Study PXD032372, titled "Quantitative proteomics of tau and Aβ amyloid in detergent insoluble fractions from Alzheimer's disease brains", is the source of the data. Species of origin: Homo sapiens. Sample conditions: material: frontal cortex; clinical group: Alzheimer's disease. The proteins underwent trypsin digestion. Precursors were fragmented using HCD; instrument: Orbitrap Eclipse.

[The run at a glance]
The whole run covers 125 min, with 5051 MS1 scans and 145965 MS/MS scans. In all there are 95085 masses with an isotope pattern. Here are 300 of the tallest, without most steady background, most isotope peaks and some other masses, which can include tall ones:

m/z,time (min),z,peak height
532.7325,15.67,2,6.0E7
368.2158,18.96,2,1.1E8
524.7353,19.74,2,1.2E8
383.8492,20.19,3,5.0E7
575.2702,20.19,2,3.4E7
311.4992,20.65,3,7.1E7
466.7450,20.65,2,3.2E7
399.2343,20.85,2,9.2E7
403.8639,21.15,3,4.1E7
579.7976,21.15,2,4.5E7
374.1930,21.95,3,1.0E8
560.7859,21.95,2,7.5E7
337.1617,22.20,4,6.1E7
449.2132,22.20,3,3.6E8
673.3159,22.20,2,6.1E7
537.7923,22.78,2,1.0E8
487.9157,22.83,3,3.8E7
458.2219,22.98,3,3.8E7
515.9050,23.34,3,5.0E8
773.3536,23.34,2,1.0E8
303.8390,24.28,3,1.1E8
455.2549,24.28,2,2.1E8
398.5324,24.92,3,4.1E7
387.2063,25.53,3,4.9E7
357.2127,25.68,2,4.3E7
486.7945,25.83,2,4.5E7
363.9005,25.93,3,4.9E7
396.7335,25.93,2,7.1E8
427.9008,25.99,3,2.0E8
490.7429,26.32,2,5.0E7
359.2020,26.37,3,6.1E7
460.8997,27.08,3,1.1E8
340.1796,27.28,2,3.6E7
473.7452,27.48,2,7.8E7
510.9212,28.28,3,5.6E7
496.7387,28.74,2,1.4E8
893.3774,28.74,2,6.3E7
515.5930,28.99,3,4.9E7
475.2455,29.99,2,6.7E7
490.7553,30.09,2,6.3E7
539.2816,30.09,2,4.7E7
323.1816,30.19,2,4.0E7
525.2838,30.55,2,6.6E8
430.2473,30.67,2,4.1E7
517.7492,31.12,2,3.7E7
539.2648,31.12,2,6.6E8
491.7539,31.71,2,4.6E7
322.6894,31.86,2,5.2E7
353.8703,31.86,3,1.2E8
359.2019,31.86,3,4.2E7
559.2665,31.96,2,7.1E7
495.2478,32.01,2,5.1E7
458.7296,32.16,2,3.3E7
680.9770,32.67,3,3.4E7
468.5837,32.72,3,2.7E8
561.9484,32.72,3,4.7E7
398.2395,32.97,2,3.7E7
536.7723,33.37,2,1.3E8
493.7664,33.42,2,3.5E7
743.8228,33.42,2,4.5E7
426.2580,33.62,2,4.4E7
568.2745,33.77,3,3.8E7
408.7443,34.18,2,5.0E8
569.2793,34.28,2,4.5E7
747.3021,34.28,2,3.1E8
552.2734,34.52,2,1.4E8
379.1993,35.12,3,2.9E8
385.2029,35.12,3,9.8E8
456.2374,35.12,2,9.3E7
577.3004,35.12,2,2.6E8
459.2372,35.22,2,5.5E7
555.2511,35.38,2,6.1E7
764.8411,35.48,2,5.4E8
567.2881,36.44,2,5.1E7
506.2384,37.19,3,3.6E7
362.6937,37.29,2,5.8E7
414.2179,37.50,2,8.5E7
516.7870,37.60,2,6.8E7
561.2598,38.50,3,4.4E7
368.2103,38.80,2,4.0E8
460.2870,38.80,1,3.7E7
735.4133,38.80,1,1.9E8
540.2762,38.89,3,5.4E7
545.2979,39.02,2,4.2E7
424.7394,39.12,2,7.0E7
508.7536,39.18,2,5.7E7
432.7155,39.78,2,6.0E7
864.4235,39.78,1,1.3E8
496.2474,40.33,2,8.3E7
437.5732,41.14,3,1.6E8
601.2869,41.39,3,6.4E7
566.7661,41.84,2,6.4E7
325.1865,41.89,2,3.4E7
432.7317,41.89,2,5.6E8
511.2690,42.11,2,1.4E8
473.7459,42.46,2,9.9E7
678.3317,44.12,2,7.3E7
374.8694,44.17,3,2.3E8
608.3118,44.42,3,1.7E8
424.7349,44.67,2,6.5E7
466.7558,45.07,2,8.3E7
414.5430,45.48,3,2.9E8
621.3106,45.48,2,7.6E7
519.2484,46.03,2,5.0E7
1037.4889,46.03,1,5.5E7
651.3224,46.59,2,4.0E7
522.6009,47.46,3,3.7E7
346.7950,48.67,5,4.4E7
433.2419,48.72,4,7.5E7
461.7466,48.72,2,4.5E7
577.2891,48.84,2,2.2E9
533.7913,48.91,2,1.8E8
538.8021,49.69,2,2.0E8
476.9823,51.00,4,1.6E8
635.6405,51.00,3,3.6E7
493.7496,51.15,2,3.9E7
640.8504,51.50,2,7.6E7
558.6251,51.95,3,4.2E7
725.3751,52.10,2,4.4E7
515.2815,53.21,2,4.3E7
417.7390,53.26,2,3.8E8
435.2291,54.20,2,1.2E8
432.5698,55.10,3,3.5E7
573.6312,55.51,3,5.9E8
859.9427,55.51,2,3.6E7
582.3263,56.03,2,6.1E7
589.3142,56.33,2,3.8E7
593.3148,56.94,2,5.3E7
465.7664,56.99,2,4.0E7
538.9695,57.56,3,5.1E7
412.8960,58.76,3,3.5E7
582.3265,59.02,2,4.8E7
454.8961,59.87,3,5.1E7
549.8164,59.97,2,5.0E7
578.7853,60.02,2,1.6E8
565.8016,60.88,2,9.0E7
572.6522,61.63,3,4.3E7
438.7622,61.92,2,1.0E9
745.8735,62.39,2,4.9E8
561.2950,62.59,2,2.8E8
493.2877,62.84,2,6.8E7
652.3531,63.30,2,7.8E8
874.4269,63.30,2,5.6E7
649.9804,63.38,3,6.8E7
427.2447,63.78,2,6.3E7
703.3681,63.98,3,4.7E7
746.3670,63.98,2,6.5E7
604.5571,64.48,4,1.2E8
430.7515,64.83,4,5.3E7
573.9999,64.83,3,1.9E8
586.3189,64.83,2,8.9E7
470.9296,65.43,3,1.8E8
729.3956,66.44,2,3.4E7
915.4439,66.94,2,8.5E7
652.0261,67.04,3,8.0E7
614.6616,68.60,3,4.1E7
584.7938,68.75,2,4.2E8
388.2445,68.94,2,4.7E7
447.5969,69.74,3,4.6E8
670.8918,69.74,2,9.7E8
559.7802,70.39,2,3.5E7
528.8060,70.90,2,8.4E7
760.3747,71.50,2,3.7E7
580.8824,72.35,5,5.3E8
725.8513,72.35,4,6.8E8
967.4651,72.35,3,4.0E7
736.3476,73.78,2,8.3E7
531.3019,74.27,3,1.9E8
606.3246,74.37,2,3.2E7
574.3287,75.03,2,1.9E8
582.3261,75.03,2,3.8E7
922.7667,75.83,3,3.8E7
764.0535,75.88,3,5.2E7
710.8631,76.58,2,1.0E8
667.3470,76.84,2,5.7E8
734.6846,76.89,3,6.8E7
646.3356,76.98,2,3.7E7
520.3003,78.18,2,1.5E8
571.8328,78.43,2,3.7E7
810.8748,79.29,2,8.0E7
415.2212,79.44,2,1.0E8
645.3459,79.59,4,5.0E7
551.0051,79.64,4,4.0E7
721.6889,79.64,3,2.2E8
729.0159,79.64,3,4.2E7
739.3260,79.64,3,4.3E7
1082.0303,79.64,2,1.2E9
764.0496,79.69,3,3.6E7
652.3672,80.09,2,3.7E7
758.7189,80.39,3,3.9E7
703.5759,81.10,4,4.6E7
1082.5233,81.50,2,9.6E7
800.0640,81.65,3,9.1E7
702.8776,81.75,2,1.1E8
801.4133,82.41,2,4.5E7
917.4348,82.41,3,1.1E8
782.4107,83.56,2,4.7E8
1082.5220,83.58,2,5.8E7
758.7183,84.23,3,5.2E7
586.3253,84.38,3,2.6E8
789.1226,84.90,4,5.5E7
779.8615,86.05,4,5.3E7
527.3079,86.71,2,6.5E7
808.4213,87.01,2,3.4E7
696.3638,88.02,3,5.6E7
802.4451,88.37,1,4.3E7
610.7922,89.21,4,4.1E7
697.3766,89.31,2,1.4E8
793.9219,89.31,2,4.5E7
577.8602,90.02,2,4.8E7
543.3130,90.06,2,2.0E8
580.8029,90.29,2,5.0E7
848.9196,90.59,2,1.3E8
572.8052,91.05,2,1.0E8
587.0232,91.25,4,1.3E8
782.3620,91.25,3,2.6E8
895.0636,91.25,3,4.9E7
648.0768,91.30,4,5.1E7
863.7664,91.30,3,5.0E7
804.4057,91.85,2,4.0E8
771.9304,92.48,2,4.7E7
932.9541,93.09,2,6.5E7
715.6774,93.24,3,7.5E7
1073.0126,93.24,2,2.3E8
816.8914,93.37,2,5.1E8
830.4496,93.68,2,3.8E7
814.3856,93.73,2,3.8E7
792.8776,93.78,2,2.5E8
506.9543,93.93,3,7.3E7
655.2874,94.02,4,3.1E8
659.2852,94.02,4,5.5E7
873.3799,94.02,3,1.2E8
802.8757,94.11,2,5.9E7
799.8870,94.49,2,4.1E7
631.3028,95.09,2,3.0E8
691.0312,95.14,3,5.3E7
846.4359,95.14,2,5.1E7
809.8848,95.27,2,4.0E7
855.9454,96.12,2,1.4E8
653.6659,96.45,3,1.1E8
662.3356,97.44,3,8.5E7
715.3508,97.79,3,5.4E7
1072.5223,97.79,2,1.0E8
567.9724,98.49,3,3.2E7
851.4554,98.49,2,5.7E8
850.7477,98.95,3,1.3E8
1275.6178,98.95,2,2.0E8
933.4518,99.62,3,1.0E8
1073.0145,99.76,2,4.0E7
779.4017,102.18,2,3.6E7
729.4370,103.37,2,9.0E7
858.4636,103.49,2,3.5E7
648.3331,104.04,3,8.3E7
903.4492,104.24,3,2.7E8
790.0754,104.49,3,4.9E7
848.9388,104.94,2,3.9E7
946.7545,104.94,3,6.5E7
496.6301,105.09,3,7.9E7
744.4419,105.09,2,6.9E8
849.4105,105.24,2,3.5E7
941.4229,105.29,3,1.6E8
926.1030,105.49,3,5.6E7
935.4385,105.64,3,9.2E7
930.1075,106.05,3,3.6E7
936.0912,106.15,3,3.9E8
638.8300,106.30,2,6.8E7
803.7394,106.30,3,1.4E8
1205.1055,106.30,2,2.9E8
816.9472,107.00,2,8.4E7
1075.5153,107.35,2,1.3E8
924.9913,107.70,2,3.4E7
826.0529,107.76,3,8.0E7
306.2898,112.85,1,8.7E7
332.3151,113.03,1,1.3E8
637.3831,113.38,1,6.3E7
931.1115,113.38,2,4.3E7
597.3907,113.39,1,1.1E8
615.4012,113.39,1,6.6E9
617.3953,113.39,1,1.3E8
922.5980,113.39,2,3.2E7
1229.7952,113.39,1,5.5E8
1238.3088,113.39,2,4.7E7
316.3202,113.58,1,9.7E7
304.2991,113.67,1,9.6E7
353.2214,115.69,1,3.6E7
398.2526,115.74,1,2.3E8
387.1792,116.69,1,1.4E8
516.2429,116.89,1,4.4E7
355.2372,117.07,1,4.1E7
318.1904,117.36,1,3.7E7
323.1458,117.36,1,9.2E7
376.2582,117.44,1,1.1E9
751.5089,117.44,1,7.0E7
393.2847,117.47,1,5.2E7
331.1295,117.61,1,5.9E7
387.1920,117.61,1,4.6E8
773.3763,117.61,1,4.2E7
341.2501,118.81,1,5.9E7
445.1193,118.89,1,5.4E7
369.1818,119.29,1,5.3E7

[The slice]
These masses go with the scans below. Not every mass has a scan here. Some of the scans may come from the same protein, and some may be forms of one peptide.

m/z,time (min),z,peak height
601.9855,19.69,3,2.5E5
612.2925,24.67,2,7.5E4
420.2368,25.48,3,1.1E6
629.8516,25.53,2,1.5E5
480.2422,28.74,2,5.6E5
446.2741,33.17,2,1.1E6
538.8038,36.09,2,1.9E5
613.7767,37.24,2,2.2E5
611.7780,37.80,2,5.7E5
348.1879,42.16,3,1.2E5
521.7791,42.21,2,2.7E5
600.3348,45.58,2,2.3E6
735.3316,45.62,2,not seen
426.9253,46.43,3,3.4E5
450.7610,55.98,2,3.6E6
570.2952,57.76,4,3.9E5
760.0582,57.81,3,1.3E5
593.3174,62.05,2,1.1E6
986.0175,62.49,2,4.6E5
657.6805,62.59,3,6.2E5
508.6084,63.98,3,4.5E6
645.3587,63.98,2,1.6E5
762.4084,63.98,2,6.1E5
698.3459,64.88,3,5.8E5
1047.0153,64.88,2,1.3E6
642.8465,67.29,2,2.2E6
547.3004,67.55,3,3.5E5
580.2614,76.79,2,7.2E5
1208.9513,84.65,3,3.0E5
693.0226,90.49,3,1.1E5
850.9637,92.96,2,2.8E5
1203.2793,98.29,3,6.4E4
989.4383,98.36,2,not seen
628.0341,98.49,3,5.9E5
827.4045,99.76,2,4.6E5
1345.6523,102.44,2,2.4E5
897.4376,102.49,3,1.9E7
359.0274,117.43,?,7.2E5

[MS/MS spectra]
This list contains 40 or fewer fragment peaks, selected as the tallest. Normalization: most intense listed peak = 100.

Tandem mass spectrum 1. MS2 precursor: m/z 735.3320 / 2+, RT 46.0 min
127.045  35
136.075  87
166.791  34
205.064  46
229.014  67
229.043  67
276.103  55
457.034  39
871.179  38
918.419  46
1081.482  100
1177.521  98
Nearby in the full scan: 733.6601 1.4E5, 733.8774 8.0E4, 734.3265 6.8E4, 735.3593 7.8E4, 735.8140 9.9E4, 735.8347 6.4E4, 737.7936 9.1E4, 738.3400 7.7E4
ID: GM[+15.9949]ALYEEEQVER
Reliability: 90%
Protein: Rabphilin-3A (RPH3A, Q9Y2J0)
Fragment assignments: y7 at 918.419, y8 +Y at 1081.482, b2 +GM[+15.9949] at 205.064, b3 +A at 276.103, y9-NH3 at 1177.521, imm(Y) at 136.075

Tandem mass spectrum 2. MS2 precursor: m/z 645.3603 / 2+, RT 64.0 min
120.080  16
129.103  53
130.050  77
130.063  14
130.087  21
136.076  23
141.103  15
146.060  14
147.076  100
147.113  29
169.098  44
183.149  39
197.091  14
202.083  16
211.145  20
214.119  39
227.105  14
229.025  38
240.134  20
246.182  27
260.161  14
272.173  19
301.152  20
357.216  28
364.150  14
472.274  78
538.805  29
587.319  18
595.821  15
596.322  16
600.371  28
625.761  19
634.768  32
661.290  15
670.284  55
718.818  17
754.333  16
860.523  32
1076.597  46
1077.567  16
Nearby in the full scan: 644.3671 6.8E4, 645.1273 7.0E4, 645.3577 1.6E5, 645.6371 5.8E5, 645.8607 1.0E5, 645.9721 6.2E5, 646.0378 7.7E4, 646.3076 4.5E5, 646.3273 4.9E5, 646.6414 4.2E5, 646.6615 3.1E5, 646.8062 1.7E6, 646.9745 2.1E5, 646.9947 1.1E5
ID: VNSEFLKPEVK
Reliability: 99%
Protein: Isoform Beta-II of Protein kinase C beta type (PRKCB, P05771-2)
Fragment assignments: y1 +K at 147.113, y2 +V at 246.182, y4 +PE at 472.274, y5 +K at 600.371, y7 +FL at 860.523, y9 +SE at 1076.597, y9++ at 538.805, y10++ +N at 595.821, b2 +VN at 214.119, b3 +S at 301.152, y1-H2O at 129.103, y1-NH3 at 130.087, y3-H2O at 357.216, b2-NH3 at 197.091, int. SEF at 364.150, imm(F) at 120.080, y10++ M+1 at 596.322

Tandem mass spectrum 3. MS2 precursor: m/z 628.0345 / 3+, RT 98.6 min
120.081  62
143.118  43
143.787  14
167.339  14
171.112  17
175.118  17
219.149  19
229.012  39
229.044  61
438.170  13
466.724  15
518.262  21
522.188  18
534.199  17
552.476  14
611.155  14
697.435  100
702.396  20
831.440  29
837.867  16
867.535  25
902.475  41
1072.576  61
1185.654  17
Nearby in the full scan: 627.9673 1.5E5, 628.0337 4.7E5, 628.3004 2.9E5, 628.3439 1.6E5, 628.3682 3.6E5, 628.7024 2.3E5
ID: RVLFADEALGLPLAQLR
Reliability: 90%
Protein: Protein phosphatase 1 regulatory subunit 3F (PPP1R3F, Q6ZSY5)
Fragment assignments: y1 +R at 175.118, y6 at 697.435, y8 +GL at 867.535, b6 at 702.396, b7 +E at 831.440, b8 +A at 902.475, b10 +LG at 1072.576, b11 +L at 1185.654, b2-NH3++ at 120.081, int. LG-CO at 143.118, int. LG at 171.112

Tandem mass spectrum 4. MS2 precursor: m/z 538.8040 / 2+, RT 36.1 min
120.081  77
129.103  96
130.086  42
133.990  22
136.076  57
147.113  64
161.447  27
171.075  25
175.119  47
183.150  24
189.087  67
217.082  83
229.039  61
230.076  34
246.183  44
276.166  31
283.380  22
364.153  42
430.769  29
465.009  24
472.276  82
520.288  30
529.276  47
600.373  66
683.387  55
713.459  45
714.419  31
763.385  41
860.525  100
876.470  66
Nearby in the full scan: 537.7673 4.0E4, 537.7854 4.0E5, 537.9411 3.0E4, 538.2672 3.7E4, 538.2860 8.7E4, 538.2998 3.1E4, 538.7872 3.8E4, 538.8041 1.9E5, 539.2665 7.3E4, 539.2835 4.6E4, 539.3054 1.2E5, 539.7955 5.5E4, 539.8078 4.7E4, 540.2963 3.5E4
Compared with scan 2, the neutral mass is about 213.11 Da lighter. Recurring here: scan 2's y1, y2, y4, y5 and y7.
ID: SEFLKPEVK
Reliability: 99%
Protein: Isoform Beta-II of Protein kinase C beta type (PRKCB, P05771-2)
Fragment assignments: y1 +K at 147.113, y2 +V at 246.183, y4 +PE at 472.276, y5 +K at 600.373, y6 +L at 713.459, y7 +F at 860.525, y7++ at 430.769, b2 +SE at 217.082, b3 +F at 364.153, y1-H2O at 129.103, y1-NH3 at 130.086, a2 at 189.087, imm(F) at 120.081

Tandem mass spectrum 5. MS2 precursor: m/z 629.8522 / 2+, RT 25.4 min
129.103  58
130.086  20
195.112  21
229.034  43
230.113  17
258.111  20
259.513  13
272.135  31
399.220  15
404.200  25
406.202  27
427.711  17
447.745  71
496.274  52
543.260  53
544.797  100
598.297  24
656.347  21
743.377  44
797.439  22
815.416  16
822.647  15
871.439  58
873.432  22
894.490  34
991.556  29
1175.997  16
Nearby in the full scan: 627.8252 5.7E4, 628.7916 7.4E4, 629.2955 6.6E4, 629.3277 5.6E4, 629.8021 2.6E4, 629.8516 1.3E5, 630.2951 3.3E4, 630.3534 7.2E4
ID: VAPPPPAPKPC[+57.0215]K
Reliability: 90%
Protein: Arf-GAP with GTPase, ANK repeat and PH domain-containing protein 2 (AGAP2, Q99490)
Fragment assignments: y3 +PC[+57.0215]K at 404.200, y7 at 797.439, y7++ at 399.220, y8 +P at 894.490, y8++ at 447.745, y9 +P at 991.556, y9++ at 496.274, y10++ +P at 544.797, y1-H2O at 129.103, y1-NH3 at 130.086, int. PP at 195.112
Likely also present: KLQESTQTVQSLHGSSR/3 at m/z 629.33, with y4 at 406.202, y6 at 656.347, y7 at 743.377, y8 at 871.439

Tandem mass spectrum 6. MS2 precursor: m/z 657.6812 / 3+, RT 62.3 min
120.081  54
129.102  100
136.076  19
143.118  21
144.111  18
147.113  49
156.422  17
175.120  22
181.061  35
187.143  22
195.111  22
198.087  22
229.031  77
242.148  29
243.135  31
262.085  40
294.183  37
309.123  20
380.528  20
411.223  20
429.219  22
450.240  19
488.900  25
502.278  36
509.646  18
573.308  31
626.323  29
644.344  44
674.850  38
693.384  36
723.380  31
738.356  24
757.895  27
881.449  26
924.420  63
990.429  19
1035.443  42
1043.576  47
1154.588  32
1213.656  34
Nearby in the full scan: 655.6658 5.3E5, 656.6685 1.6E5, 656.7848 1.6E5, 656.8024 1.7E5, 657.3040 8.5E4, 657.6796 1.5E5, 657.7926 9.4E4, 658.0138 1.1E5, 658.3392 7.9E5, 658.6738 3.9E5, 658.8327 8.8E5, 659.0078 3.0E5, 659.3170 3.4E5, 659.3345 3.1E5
ID: LESVPPPPPSPSAAAAGAAGAR
Reliability: 90%
Protein: Arf-GAP with GTPase, ANK repeat and PH domain-containing protein 2 (AGAP2, Q99490)
Fragment assignments: y1 +R at 175.120, y6 at 502.278, y7 +A at 573.308, y8 +A at 644.344, y14 at 1154.588, y15++ +P at 626.323, y16++ +P at 674.850, y17++ +P at 723.380, b2 +LE at 243.135, b4-H2O at 411.223, int. VPP at 294.183

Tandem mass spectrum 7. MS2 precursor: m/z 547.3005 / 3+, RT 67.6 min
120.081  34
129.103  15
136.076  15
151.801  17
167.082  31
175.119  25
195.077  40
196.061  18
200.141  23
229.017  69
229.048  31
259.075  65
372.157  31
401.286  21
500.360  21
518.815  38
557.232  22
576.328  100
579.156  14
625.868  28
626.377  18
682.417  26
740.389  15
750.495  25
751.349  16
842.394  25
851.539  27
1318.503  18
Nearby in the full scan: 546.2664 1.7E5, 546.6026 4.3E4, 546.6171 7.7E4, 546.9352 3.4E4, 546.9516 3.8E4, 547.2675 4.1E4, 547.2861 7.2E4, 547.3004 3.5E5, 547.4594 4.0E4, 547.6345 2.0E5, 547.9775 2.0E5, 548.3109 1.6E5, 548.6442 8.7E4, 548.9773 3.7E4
ID: EM[+15.9949]LVDGQTHLVLIR
Reliability: 99%
Protein: Arf-GAP with GTPase, ANK repeat and PH domain-containing protein 2 (AGAP2, Q99490)
Fragment assignments: y1 +R at 175.119, y3 +LI at 401.286, y4 +V at 500.360, y6 +HL at 750.495, y7 +T at 851.539, y9++ +GQ at 518.815, y10++ +D at 576.328, y11++ +V at 625.868, y12++ +L at 682.417, b2-H2O at 259.075, b3-H2O at 372.157

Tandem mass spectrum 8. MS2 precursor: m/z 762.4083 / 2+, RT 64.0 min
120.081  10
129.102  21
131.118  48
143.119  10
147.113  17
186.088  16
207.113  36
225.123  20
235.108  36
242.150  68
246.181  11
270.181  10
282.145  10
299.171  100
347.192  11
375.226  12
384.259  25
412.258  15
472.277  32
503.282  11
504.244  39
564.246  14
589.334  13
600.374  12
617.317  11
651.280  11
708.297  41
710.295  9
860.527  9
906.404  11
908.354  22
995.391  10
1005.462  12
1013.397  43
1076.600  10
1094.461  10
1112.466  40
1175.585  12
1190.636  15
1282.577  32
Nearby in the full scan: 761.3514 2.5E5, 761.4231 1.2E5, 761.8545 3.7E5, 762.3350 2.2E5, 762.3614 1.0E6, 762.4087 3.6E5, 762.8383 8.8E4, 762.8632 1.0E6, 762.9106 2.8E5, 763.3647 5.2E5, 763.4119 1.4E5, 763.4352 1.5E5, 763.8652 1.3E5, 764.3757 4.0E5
Relative to scan 2, this peptide measures about 234.10 Da heavier. The two peak together, so the shorter may have broken off the longer in the ion source. Recurring here: scan 2's y1, y2, y4, y5, y7 and y9.
ID: SFVNSEFLKPEVK
Reliability: 99%
Protein: Isoform Beta-II of Protein kinase C beta type (PRKCB, P05771-2)
Fragment assignments: y1 +K at 147.113, y2 +V at 246.181, y3 +E at 375.226, y4 +P at 472.277, y5 +K at 600.374, y7 +FL at 860.527, y9 +SE at 1076.600, y10 +N at 1190.636, b2 +SF at 235.108, y1-H2O at 129.102, a2 at 207.113, imm(F) at 120.081

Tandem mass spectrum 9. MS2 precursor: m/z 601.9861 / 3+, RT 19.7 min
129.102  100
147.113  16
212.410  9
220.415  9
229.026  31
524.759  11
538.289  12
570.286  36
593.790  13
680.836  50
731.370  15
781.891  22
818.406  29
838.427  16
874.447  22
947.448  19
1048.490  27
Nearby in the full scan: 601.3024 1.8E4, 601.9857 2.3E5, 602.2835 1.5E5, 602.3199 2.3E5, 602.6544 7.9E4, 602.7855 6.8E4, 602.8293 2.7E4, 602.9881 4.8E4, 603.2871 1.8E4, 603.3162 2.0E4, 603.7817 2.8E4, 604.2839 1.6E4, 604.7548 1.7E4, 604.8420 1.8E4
ID: KLTTPSKTEGSAGQAEAK
Reliability: 90%
Protein: Arf-GAP with GTPase, ANK repeat and PH domain-containing protein 2 (AGAP2, Q99490)
Fragment assignments: y1 +K at 147.113, y9 at 818.406, y10 +E at 947.448, y11 +T at 1048.490, y11++ at 524.759, y14++ +PSK at 680.836, y15++ +T at 731.370, y16++ +T at 781.891, y17++ +L at 838.427, y1-H2O at 129.102

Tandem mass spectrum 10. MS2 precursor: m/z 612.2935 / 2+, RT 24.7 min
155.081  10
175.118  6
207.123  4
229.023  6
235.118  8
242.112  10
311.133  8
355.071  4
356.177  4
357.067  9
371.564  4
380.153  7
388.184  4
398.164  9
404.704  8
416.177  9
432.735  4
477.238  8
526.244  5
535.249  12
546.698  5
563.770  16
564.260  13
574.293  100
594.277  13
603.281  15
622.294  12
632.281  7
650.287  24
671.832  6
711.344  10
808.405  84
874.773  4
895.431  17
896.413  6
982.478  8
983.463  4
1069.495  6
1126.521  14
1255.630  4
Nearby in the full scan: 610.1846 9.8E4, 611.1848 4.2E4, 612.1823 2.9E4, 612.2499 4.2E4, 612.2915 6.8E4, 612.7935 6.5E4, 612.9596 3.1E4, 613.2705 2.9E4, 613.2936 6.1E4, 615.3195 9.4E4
ID: PGSSSPHPGTGSR
Reliability: 99%
Protein: Arf-GAP with GTPase, ANK repeat and PH domain-containing protein 2 (AGAP2, Q99490)
Fragment assignments: y1 +R at 175.118, y5 at 477.238, y6 +P at 574.293, y7 +H at 711.344, y7++ at 356.177, y8 +P at 808.405, y8++ at 404.704, y9 +S at 895.431, y10 +S at 982.478, y11 +S at 1069.495, y11++ at 535.249, y12 +G at 1126.521, y12++ at 563.770, b2 +PG at 155.081, b3 +S at 242.112, b5 +SS at 416.177, b7 +PH at 650.287, y11-H2O++ at 526.244, b4-H2O at 311.133, b5-H2O at 398.164, b7-H2O at 632.281, a5 at 388.184, a7 at 622.294, parent-H2O++ at 603.281, int. PH-CO at 207.123, int. PH at 235.118

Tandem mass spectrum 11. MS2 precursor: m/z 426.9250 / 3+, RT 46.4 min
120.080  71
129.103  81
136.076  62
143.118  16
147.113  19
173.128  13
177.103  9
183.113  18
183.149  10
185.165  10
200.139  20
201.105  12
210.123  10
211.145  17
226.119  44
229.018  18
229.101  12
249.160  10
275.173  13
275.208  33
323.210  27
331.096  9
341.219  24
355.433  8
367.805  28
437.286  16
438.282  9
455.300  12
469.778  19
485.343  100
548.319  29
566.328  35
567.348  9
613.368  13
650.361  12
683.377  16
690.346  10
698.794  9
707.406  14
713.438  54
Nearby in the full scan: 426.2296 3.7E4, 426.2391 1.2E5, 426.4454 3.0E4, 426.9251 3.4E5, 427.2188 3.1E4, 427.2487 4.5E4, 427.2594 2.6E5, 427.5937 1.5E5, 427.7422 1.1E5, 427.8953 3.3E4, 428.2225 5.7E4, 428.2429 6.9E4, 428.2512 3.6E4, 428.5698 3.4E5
ID: QVLPQPMPIKK
Reliability: 99%
Protein: Rabphilin-3A (RPH3A, Q9Y2J0)
Fragment assignments: y1 +K at 147.113, y2 +K at 275.208, y4 +PI at 485.343, y6 +PM at 713.438, y8++ +PQ at 469.778, b3 +QVL at 341.219, b5 +PQ at 566.328, y1-H2O at 129.103, y10-NH3++ at 567.348, b2-H2O at 210.123, b3-H2O at 323.210, b5-H2O at 548.319, a2 at 200.139

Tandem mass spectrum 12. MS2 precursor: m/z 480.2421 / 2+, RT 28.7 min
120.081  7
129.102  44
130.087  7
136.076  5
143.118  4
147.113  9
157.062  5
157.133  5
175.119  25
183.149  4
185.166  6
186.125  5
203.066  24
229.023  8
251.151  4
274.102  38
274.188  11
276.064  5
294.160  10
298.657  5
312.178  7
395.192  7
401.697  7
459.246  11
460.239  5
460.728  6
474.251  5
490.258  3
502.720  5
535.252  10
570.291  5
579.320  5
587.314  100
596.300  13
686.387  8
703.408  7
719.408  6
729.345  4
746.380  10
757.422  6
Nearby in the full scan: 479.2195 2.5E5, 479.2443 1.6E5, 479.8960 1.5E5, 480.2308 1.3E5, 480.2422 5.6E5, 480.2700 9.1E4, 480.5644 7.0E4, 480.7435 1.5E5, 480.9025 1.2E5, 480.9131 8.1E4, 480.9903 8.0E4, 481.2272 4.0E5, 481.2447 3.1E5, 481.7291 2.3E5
ID: SDAVPSEVR
Reliability: 99%
Protein: Dual specificity calcium/calmodulin-dependent 3',5'-cyclic nucleotide phosphodiesterase 1B (PDE1B, Q01064) (or a close relative)
Fragment assignments: y1 +R at 175.119, y2 +V at 274.188, y4 +SE at 490.258, y5 +P at 587.314, y5++ at 294.160, y6 +V at 686.387, y7 +A at 757.422, b2 +SD at 203.066, b3 +A at 274.102, y5-NH3 at 570.291

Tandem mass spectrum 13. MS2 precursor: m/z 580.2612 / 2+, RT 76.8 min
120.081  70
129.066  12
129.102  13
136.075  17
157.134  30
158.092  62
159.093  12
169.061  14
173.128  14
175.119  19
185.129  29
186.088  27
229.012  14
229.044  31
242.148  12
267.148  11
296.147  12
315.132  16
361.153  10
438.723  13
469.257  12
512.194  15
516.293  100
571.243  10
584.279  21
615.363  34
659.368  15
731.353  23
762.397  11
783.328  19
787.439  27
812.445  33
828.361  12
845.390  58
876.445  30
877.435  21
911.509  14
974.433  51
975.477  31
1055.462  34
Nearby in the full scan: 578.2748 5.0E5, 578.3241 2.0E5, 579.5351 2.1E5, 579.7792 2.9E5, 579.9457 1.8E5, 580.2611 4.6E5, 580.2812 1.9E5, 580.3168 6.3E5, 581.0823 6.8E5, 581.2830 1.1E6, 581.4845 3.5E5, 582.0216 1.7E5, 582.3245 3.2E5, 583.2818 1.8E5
ID: NAENFDRFF
Reliability: 99%
Protein: Isoform Beta-II of Protein kinase C beta type (PRKCB, P05771-2)
Fragment assignments: y3 +RFF at 469.257, y4 +D at 584.279, y5 +F at 731.353, y6 +N at 845.390, y7 +E at 974.433, b2 +NA at 186.088, b3 +E at 315.132, y6-NH3 at 828.361, b2-NH3 at 169.061, a2 at 158.092, imm(F) at 120.081

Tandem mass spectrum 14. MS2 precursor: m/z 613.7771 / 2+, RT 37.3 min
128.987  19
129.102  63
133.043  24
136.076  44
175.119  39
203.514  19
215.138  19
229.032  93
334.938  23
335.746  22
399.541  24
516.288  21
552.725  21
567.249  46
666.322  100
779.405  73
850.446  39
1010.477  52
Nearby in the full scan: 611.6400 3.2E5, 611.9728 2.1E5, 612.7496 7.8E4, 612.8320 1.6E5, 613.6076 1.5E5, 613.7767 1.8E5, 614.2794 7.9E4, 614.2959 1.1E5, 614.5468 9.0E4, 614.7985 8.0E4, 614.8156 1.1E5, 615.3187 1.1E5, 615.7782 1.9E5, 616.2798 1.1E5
ID: SEC[+57.0215]AIVYNDR
Reliability: 99%
Protein: Dual specificity calcium/calmodulin-dependent 3',5'-cyclic nucleotide phosphodiesterase 1B (PDE1B, Q01064)
Fragment assignments: y1 +R at 175.119, y4 +YND at 567.249, y5 +V at 666.322, y6 +I at 779.405, y7 +A at 850.446, y8 +C[+57.0215] at 1010.477, imm(C(cam)) at 133.043, imm(Y) at 136.076

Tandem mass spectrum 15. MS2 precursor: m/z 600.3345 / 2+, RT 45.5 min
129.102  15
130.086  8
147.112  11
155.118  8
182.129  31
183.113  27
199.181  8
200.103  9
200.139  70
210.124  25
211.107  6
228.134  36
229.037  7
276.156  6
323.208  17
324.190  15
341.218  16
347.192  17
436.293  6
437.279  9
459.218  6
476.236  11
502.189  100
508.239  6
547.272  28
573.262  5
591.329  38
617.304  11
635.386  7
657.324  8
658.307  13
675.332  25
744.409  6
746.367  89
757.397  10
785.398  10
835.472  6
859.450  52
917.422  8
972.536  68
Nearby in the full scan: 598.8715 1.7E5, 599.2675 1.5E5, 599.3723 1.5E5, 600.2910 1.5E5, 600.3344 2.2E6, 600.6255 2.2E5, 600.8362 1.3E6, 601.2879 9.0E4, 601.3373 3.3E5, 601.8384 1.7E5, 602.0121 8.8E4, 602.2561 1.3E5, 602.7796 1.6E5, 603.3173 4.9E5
ID: QVLLAQAEAEK
Reliability: 99%
Protein: Flotillin-2 (FLOT2, Q14254)
Fragment assignments: y1 +K at 147.112, y2 +E at 276.156, y3 +A at 347.192, y4 +E at 476.236, y5 +A at 547.272, y6 +Q at 675.332, y7 +A at 746.367, y8 +L at 859.450, y9 +L at 972.536, b2 +QV at 228.134, b3 +L at 341.218, y1-H2O at 129.102, y1-NH3 at 130.086, y6-H2O at 657.324, y6-NH3 at 658.307, b2-H2O at 210.124, b2-NH3 at 211.107, b3-H2O at 323.208, b3-NH3 at 324.190, b4-H2O at 436.293, b4-NH3 at 437.279, b6-H2O at 635.386, b8-H2O at 835.472, a2 at 200.139, parent-H2O++ at 591.329, int. AQ at 200.103

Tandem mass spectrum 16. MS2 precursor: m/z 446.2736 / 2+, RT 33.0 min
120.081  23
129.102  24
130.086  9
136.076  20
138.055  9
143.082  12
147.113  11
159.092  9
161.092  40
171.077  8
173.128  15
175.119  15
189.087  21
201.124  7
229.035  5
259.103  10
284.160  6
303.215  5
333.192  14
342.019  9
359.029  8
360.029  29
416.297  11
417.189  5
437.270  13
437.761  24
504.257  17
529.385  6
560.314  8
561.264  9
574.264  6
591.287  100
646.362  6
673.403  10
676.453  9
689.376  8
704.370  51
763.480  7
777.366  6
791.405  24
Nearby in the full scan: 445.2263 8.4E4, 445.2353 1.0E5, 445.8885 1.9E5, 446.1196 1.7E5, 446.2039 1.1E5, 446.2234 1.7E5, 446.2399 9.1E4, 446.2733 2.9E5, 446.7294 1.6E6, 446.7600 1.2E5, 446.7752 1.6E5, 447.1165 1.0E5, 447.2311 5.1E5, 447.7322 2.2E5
ID: QSFLLKR
Reliability: 99%
Protein: Arf-GAP with GTPase, ANK repeat and PH domain-containing protein 2 (AGAP2, Q99490)
Fragment assignments: y1 +R at 175.119, y2 +K at 303.215, y3 +L at 416.297, y4 +L at 529.385, y5 +F at 676.453, y6 +S at 763.480, parent-H2O++ at 437.270, parent-NH3++ at 437.761, imm(F) at 120.081

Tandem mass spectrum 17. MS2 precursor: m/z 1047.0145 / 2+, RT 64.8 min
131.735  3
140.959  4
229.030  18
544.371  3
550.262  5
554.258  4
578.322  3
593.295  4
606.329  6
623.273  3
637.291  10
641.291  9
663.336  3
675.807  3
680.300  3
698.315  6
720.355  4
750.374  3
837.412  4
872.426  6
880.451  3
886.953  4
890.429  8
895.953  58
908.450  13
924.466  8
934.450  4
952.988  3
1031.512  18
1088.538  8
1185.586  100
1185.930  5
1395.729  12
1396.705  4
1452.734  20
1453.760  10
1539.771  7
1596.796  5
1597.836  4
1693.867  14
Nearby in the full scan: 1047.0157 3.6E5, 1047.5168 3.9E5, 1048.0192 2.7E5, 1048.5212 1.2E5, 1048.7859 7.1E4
ID: STGGPPGSGPLPGPPSLSSGSGSR
Reliability: 99%
Protein: Arf-GAP with GTPase, ANK repeat and PH domain-containing protein 2 (AGAP2, Q99490)
Fragment assignments: y6 at 550.262, y7 +S at 637.291, y8 +L at 750.374, y9 +S at 837.412, y10 +P at 934.450, y11 +P at 1031.512, y12 +G at 1088.538, y13 +P at 1185.586, y13++ at 593.295, y15 +PL at 1395.729, y16 +G at 1452.734, y17 +S at 1539.771, y18 +G at 1596.796, y19 +P at 1693.867, y20++ +P at 895.953, y21++ +G at 924.466, y22++ +G at 952.988, b7 at 554.258, b8 +S at 641.291, b9 +G at 698.315, b11 +PL at 908.450, y20-H2O++ at 886.953, b8-H2O at 623.273, b9-H2O at 680.300, b11-H2O at 890.429, a11 at 880.451

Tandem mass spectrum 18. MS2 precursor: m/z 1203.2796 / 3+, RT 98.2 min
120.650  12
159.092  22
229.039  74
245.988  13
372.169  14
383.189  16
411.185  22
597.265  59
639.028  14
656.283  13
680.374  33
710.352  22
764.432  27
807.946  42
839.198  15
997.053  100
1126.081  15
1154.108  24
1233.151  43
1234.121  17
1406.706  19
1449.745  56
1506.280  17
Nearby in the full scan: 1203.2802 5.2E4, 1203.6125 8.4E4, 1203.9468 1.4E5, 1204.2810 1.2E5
ID: [-17.0265]-QDALWISTSSAGTGGAEPPALSPAPASPARPVSPAPGR
Reliability: 60%
Protein: Arf-GAP with GTPase, ANK repeat and PH domain-containing protein 2 (AGAP2, Q99490), if the peptide is right
Fragment assignments: y14++ at 680.374, y16++ +PA at 764.432, y17++ +S at 807.946, y21++ at 997.053, y25++ at 1154.108, y27++ +GT at 1233.151, y32++ at 1449.745, y33++ +I at 1506.280, b4 at 411.185, b5 +W at 597.265, b6 +I at 710.352, a4 at 383.189, imm(W) at 159.092

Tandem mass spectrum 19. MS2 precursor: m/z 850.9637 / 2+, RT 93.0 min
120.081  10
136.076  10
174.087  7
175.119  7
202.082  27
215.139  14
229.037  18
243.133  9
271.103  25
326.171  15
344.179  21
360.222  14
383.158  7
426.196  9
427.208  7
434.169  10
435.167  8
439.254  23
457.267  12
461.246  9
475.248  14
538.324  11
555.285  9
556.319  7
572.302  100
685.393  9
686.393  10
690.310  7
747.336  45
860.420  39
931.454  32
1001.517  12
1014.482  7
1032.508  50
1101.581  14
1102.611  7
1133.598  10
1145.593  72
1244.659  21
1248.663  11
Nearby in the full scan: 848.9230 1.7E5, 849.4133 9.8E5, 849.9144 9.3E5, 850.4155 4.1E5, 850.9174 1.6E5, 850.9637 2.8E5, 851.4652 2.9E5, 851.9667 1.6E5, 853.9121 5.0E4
ID: ELTLVLTAIGNDTANR
Reliability: 99%
Protein: Arf-GAP with GTPase, ANK repeat and PH domain-containing protein 2 (AGAP2, Q99490)
Fragment assignments: y1 +R at 175.119, y4 +TAN at 461.246, y6 +ND at 690.310, y7 +G at 747.336, y8 +I at 860.420, y9 +A at 931.454, y10 +T at 1032.508, y11 +L at 1145.593, y12 +V at 1244.659, b2 +EL at 243.133, b3 +T at 344.179, b4 +L at 457.267, y10-H2O at 1014.482, b3-H2O at 326.171, b4-H2O at 439.254, b5-H2O at 538.324, a2 at 215.139

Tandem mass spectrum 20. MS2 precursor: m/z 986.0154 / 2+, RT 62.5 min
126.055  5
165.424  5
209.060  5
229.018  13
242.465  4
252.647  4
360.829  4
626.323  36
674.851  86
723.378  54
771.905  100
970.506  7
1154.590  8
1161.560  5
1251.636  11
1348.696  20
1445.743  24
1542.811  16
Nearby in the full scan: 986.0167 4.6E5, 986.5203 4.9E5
Same neutral mass as scan 6, at another charge and at about the same time. Shared peaks include scan 6's y14, y15++, y16++ and y17++.
ID: LESVPPPPPSPSAAAAGAAGAR
Reliability: 90%
Protein: Arf-GAP with GTPase, ANK repeat and PH domain-containing protein 2 (AGAP2, Q99490)
Fragment assignments: y12 at 970.506, y14 +PS at 1154.590, y15 +P at 1251.636, y15++ at 626.323, y16 +P at 1348.696, y16++ at 674.851, y17 +P at 1445.743, y17++ at 723.378, y18 +P at 1542.811, y18++ at 771.905

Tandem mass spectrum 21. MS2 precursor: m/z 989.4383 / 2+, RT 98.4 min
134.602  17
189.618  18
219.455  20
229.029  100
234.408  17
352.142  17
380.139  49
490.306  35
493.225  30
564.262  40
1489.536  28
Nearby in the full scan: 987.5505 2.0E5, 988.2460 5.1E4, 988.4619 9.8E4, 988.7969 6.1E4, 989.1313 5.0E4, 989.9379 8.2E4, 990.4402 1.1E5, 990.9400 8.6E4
ID: C[+39.9949]VHLAAMDANGYSDPFVK
Reliability: 40%
Protein: Rabphilin-3A (RPH3A, Q9Y2J0), if the peptide is right
Fragment assignments: y4 at 490.306, b3 +C[+39.9949]VH at 380.139, b4 +L at 493.225, b5 +A at 564.262, a3 at 352.142

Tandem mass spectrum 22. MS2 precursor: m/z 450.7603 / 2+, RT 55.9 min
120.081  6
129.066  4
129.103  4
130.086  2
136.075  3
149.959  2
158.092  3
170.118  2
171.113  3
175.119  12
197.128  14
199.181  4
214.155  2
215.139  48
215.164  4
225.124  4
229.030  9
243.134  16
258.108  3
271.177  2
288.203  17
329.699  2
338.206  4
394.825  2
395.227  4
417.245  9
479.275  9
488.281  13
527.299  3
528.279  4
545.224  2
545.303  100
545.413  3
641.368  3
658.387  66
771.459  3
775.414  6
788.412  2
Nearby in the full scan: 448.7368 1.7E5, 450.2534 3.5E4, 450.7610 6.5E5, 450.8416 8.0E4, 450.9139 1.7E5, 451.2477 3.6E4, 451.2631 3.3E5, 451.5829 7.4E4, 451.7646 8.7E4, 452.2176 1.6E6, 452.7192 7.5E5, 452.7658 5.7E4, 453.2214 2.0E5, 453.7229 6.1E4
ID: ELLGAELR
Reliability: 99%
Protein: Arf-GAP with GTPase, ANK repeat and PH domain-containing protein 2 (AGAP2, Q99490)
Fragment assignments: y1 +R at 175.119, y2 +L at 288.203, y3 +E at 417.245, y4 +A at 488.281, y5 +G at 545.303, y6 +L at 658.387, y6++ at 329.699, b2 +EL at 243.134, y1-NH3 at 158.092, y2-NH3 at 271.177, y5-NH3 at 528.279, b2-H2O at 225.124, b3-H2O at 338.206, b4-H2O at 395.227, a2 at 215.139, int. GA at 129.066, int. LG at 171.113, int. GAE at 258.108

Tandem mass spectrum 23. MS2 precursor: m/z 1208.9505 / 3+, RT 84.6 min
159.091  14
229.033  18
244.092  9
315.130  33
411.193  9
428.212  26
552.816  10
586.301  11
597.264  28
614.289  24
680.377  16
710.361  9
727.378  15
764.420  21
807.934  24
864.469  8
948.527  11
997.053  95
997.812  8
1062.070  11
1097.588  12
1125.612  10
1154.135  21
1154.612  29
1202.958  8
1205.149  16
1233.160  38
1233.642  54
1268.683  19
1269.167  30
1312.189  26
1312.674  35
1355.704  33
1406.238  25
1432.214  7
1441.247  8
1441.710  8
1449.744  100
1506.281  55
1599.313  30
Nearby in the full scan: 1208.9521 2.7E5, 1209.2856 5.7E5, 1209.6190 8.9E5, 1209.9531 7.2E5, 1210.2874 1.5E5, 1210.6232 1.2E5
ID: QDALWISTSSAGTGGAEPPALSPAPASPARPVSPAPGR
Reliability: 99%
Protein: Arf-GAP with GTPase, ANK repeat and PH domain-containing protein 2 (AGAP2, Q99490)
Fragment assignments: y11++ at 552.816, y14++ +PAS at 680.377, y16++ +PA at 764.420, y17++ +S at 807.934, y18++ +L at 864.469, y20++ +PA at 948.527, y21++ +P at 997.053, y24++ +GAE at 1125.612, y25++ +G at 1154.135, y27++ +GT at 1233.160, y28++ +A at 1268.683, y29++ +S at 1312.189, y30++ +S at 1355.704, y31++ +T at 1406.238, y32++ +S at 1449.744, y33++ +I at 1506.281, y34++ +W at 1599.313, b2 +QD at 244.092, b3 +A at 315.130, b4 +L at 428.212, b5 +W at 614.289, b6 +I at 727.378, y32-NH3++ at 1441.247, b4-NH3 at 411.193, b5-NH3 at 597.264, b6-NH3 at 710.361, a5 at 586.301, parent-H2O+++ at 1202.958, imm(W) at 159.091

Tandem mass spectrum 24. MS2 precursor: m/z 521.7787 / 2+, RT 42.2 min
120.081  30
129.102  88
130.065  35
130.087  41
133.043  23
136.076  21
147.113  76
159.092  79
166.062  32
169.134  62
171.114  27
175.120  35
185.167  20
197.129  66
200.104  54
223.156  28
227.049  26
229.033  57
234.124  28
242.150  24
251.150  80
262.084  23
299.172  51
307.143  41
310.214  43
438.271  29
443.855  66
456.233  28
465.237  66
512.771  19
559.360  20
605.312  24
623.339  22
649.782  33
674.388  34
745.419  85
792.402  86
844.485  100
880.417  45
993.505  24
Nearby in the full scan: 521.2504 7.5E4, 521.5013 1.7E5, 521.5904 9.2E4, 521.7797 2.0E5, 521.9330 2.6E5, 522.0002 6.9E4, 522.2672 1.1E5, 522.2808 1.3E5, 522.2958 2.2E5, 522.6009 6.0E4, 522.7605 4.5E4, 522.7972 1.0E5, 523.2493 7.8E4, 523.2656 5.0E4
ID: LHSVWLC[+57.0215]K
Reliability: 99%
Protein: Rabphilin-3A (RPH3A, Q9Y2J0)
Fragment assignments: y1 +K at 147.113, y2 +C[+57.0215] at 307.143, y6 at 792.402, y7++ +H at 465.237, b2 +LH at 251.150, y1-H2O at 129.102, y1-NH3 at 130.087, y7-H2O++ at 456.233, a2 at 223.156, parent-H2O++ at 512.771, imm(C(cam)) at 133.043, imm(W) at 159.092
Likely also present: AQVADVVVSR/2 at m/z 522.30, with y1 at 175.120, b2 at 200.104, b3 at 299.172, y5 at 559.360, y7 at 745.419, y8 at 844.485

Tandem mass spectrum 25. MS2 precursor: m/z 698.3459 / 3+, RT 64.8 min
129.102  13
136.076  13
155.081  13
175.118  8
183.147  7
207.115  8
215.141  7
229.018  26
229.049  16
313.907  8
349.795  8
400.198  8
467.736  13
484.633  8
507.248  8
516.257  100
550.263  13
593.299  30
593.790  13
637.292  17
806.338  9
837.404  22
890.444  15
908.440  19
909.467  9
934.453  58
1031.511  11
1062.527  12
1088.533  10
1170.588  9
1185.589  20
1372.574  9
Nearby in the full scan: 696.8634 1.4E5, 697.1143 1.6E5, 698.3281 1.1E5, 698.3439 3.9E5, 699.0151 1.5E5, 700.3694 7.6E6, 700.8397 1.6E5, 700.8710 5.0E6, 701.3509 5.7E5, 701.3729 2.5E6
The same neutral mass as scan 17, at another charge and at about the same time. Recurring here: that scan's y6, y7, y9, y10, y11, y12, y13 and y13++.
ID: STGGPPGSGPLPGPPSLSSGSGSR
Reliability: 90%
Protein: Arf-GAP with GTPase, ANK repeat and PH domain-containing protein 2 (AGAP2, Q99490)
Fragment assignments: y1 +R at 175.118, y6 at 550.263, y7 +S at 637.292, y9 +SL at 837.404, y10 +P at 934.453, y10++ at 467.736, y11 +P at 1031.511, y11++ at 516.257, y12 +G at 1088.533, y13 +P at 1185.589, y13++ at 593.299, b11 at 908.440, b13 +PG at 1062.527, y11-H2O++ at 507.248, b11-H2O at 890.444, int. GP at 155.081

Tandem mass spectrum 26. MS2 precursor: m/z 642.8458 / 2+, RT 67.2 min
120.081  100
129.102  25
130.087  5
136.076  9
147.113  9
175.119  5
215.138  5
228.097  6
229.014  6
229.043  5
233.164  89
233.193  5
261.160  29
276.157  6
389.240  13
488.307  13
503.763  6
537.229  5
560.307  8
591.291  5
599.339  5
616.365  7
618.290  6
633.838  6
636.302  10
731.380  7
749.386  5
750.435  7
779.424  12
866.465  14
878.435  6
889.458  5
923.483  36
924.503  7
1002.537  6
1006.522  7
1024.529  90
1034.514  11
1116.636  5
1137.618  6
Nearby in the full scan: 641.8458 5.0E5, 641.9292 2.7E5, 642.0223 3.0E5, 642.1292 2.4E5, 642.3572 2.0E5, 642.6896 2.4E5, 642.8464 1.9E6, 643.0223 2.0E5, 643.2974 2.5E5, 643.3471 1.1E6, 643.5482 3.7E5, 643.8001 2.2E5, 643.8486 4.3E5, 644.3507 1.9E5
ID: FLTGSYQVLEK
Reliability: 99%
Protein: Arf-GAP with GTPase, ANK repeat and PH domain-containing protein 2 (AGAP2, Q99490)
Fragment assignments: y1 +K at 147.113, y2 +E at 276.157, y3 +L at 389.240, y4 +V at 488.307, y5 +Q at 616.365, y6 +Y at 779.424, y7 +S at 866.465, y8 +G at 923.483, y9 +T at 1024.529, y10 +L at 1137.618, b2 +FL at 261.160, y1-H2O at 129.102, y1-NH3 at 130.087, y5-NH3 at 599.339, y9-H2O at 1006.522, y9-H2O++ at 503.763, y10-H2O++ at 560.307, b8-H2O at 878.435, a2 at 233.164, parent-H2O++ at 633.838, int. LT at 215.138, imm(F) at 120.081, imm(Y) at 136.076

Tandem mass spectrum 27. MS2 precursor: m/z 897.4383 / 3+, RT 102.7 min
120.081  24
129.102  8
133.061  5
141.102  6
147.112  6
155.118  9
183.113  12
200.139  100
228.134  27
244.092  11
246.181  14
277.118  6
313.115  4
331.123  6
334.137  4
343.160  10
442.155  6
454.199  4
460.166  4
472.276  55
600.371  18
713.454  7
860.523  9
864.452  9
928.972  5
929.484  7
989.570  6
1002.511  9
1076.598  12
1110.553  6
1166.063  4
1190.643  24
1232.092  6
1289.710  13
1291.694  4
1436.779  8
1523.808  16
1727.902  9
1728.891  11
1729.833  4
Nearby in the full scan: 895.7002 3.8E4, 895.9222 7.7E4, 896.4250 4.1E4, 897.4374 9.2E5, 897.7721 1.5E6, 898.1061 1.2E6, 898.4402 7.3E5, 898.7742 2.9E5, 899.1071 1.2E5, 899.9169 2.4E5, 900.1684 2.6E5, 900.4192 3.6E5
Relative to scan 8, the neutral mass is about 1166.49 Da heavier. Recurring here: that scan's y1, y2, y4, y5, y7, y9 and y10.
ID: NIDQSEFEGFSFVNSEFLKPEVK
Reliability: 99%
Protein: Isoform Beta-II of Protein kinase C beta type (PRKCB, P05771-2)
Fragment assignments: y1 +K at 147.112, y2 +V at 246.181, y4 +PE at 472.276, y5 +K at 600.371, y6 +L at 713.454, y7 +F at 860.523, y8 +E at 989.570, y9 +S at 1076.598, y10 +N at 1190.643, y11 +V at 1289.710, y12 +F at 1436.779, y13 +S at 1523.808, y15 +GF at 1727.902, y15++ at 864.452, y16++ +E at 928.972, y17++ +F at 1002.511, y19++ +SE at 1110.553, y21++ +DQ at 1232.092, b2 +NI at 228.134, b3 +D at 343.160, y1-H2O at 129.102, y20-NH3++ at 1166.063, a2 at 200.139, int. DQ at 244.092, int. EF at 277.118, int. DQS-H2O at 313.115, int. DQS at 331.123, int. FEG at 334.137, int. DQSE at 460.166, imm(F) at 120.081, y15 M+1 at 1728.891

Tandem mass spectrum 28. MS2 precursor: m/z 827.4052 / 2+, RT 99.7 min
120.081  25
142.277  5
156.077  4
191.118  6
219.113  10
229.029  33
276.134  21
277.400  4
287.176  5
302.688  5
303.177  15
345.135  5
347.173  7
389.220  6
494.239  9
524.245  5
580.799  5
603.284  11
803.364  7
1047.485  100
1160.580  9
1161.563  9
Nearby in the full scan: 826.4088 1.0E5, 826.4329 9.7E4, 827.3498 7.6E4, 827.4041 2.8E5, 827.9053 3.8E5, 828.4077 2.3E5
ID: FAFQLPFAEGAGDGAR
Reliability: 90%
Protein: Protein phosphatase 1 regulatory subunit 3F (PPP1R3F, Q6ZSY5)
Fragment assignments: y3 +GAR at 303.177, y7 at 603.284, y9 +AE at 803.364, y11 +PF at 1047.485, y11++ at 524.245, b2 +FA at 219.113, b4 +FQ at 494.239, b11-H2O at 1161.563, a2 at 191.118, int. FQ at 276.134, int. AFQ at 347.173, int. FQL at 389.220, imm(F) at 120.081

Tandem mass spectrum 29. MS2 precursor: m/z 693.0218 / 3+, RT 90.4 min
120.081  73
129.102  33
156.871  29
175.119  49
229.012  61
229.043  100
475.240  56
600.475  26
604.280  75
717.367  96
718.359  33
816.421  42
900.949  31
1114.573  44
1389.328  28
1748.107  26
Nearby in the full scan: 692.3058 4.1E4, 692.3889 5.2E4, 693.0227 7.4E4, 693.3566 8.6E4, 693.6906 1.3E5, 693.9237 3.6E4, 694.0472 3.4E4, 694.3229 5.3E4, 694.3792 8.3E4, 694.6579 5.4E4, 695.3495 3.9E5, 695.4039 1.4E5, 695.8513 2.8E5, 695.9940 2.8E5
ID: KFPIEQQDGAFVLEGWGR
Reliability: 90%
Protein: Non-receptor tyrosine-protein kinase TYK2 (TYK2, P29597)
Fragment assignments: y1 +R at 175.119, y4 +GWG at 475.240, y5 +E at 604.280, y6 +L at 717.367, y7 +V at 816.421, b10 at 1114.573, imm(F) at 120.081

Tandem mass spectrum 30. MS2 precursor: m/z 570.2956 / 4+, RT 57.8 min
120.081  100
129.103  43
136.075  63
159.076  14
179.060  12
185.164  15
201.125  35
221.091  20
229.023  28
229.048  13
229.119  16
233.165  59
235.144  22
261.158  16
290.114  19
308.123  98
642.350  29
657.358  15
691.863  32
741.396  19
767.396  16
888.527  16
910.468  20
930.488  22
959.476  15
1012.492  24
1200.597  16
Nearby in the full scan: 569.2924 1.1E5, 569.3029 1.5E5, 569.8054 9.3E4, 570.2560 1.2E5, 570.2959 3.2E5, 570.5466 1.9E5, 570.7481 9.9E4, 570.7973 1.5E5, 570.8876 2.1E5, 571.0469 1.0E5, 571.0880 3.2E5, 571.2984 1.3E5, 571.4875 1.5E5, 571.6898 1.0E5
ID: FLTGSYQVLEKTESEQYKK
Reliability: 90%
Protein: Arf-GAP with GTPase, ANK repeat and PH domain-containing protein 2 (AGAP2, Q99490)
Fragment assignments: y8 at 1012.492, y11++ +LEK at 691.863, y12++ +V at 741.396, y15++ +SYQ at 930.488, b2 +FL at 261.158, y1-H2O at 129.103, a2 at 233.165, int. TG at 159.076, int. GSY-H2O at 290.114, int. GSY at 308.123, imm(F) at 120.081, imm(Y) at 136.075

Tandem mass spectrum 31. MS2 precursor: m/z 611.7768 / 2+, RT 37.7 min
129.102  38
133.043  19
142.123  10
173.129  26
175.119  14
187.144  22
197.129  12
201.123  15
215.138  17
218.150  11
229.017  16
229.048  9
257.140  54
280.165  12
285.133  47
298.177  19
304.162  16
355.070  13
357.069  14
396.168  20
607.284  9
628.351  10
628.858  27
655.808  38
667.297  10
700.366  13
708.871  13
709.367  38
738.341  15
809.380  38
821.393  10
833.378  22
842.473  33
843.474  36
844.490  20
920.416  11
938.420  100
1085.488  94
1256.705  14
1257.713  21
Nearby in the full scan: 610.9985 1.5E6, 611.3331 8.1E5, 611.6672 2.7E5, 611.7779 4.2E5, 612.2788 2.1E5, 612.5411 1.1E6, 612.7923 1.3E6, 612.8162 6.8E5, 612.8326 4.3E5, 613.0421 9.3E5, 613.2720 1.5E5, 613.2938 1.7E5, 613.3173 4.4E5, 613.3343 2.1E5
ID: HFEAASFEER
Reliability: 99%
Protein: Arf-GAP with GTPase, ANK repeat and PH domain-containing protein 2 (AGAP2, Q99490)
Fragment assignments: y1 +R at 175.119, y2 +E at 304.162, y5 +SFE at 667.297, y6 +A at 738.341, y7 +A at 809.380, y8 +E at 938.420, y9 +F at 1085.488, b2 +HF at 285.133, y8-H2O at 920.416, b3-H2O at 396.168, a2 at 257.140

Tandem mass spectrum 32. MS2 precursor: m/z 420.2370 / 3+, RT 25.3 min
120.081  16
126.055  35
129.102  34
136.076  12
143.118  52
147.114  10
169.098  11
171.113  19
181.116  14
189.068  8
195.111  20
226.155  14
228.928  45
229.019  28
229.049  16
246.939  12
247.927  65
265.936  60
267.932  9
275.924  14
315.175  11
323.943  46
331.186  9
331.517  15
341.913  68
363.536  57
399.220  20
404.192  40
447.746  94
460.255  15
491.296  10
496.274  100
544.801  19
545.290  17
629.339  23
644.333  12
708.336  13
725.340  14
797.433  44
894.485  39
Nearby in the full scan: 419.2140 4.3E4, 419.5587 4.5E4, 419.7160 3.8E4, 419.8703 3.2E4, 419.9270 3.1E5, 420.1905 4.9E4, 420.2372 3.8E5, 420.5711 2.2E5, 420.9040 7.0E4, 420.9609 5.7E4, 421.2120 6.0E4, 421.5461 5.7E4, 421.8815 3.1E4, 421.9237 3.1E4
Same neutral mass as scan 5, in a different charge state and at about the same time. The peaks in common include scan 5's y3, y7, y7++, y8, y8++, y9++ and y10++.
ID: VAPPPPAPKPC[+57.0215]K
Reliability: 99%
Protein: Arf-GAP with GTPase, ANK repeat and PH domain-containing protein 2 (AGAP2, Q99490)
Fragment assignments: y1 +K at 147.114, y3 +PC[+57.0215] at 404.192, y5 +PK at 629.339, y5++ at 315.175, y7 +PA at 797.433, y7++ at 399.220, y8 +P at 894.485, y8++ at 447.746, y9++ +P at 496.274, y9+++ at 331.186, y10++ +P at 544.801, y10+++ at 363.536, b2 +VA at 171.113, y1-H2O at 129.102, a2 at 143.118, int. AP at 169.098, int. PP at 195.111, int. PK at 226.155, int. PPPPA at 460.255, int. PPAPK at 491.296

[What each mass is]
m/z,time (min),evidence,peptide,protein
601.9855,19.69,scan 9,KLTTPSKTEGSAGQAEAK,AGAP2
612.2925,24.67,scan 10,PGSSSPHPGTGSR,AGAP2
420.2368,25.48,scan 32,VAPPPPAPKPC[+57.0215]K,AGAP2
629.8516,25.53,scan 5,VAPPPPAPKPC[+57.0215]K,AGAP2
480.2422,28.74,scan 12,SDAVPSEVR,PDE1B (or a close relative)
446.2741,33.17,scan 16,QSFLLKR,AGAP2
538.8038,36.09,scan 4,SEFLKPEVK,PRKCB
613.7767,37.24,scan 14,SEC[+57.0215]AIVYNDR,PDE1B
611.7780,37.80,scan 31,HFEAASFEER,AGAP2
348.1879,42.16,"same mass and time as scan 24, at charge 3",LHSVWLC[+57.0215]K,RPH3A
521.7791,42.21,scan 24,LHSVWLC[+57.0215]K,RPH3A
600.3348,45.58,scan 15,QVLLAQAEAEK,FLOT2
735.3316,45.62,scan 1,GM[+15.9949]ALYEEEQVER,RPH3A
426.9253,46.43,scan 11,QVLPQPMPIKK,RPH3A
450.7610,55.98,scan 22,ELLGAELR,AGAP2
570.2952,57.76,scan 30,FLTGSYQVLEKTESEQYKK,AGAP2
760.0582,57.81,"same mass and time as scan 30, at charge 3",FLTGSYQVLEKTESEQYKK,AGAP2
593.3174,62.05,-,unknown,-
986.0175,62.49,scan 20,LESVPPPPPSPSAAAAGAAGAR,AGAP2
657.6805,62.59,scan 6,LESVPPPPPSPSAAAAGAAGAR,AGAP2
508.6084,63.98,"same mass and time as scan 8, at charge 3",SFVNSEFLKPEVK,PRKCB
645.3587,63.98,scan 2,VNSEFLKPEVK,PRKCB
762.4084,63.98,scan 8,SFVNSEFLKPEVK,PRKCB
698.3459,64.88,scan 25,STGGPPGSGPLPGPPSLSSGSGSR,AGAP2
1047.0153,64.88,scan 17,STGGPPGSGPLPGPPSLSSGSGSR,AGAP2
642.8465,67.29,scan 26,FLTGSYQVLEK,AGAP2
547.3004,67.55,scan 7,EM[+15.9949]LVDGQTHLVLIR,AGAP2
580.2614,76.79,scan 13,NAENFDRFF,PRKCB
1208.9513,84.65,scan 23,QDALWISTSSAGTGGAEPPALSPAPASPARPVSPAPGR,AGAP2
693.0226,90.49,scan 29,KFPIEQQDGAFVLEGWGR,TYK2
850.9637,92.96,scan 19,ELTLVLTAIGNDTANR,AGAP2
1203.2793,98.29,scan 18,[-17.0265]-QDALWISTSSAGTGGAEPPALSPAPASPARPVSPAPGR (uncertain),"AGAP2, if the peptide is right"
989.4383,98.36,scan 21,C[+39.9949]VHLAAMDANGYSDPFVK (only a guess),"RPH3A, if the peptide is right"
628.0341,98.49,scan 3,RVLFADEALGLPLAQLR,PPP1R3F
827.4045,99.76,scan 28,FAFQLPFAEGAGDGAR,PPP1R3F
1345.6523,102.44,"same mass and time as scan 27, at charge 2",NIDQSEFEGFSFVNSEFLKPEVK,PRKCB
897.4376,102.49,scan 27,NIDQSEFEGFSFVNSEFLKPEVK,PRKCB
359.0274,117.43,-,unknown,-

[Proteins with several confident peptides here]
- Scans 1, 11 and 24: 3 peptides of Rabphilin-3A (RPH3A, Q9Y2J0). These scans cover residues 134-141, 164-174 and 533-544 of its 694 residues. Scan 21 may belong here too.
- Scans 2, 4, 8, 13 and 27: 5 peptides of Isoform Beta-II of Protein kinase C beta type (PRKCB, P05771-2). These scans cover residues 625-633 and 650-672 of its 673 residues.
- Scans 3 and 28: 2 peptides of Protein phosphatase 1 regulatory subunit 3F (PPP1R3F, Q6ZSY5). These scans cover residues 36-52 and 243-258 of its 799 residues.
- Scans 5, 6, 7, 9, 10, 16, 17, 19, 20, 22, 23, 25, 26, 30, 31 and 32: 13 peptides of Arf-GAP with GTPase, ANK repeat and PH domain-containing protein 2 (AGAP2, Q99490). These scans cover residues 24-45, 73-110, 164-176, 180-191, 355-386, 426-458, 680-686, 837-854, 889-898 and 994-1009 of its 1192 residues. Scan 18 may belong here too.
- Scans 12 and 14: 2 peptides of Dual specificity calcium/calmodulin-dependent 3',5'-cyclic nucleotide phosphodiesterase 1B (PDE1B, Q01064). These scans cover residues 90-98 and 280-289 of its 536 residues. 1 of the peptides could also come from a close relative.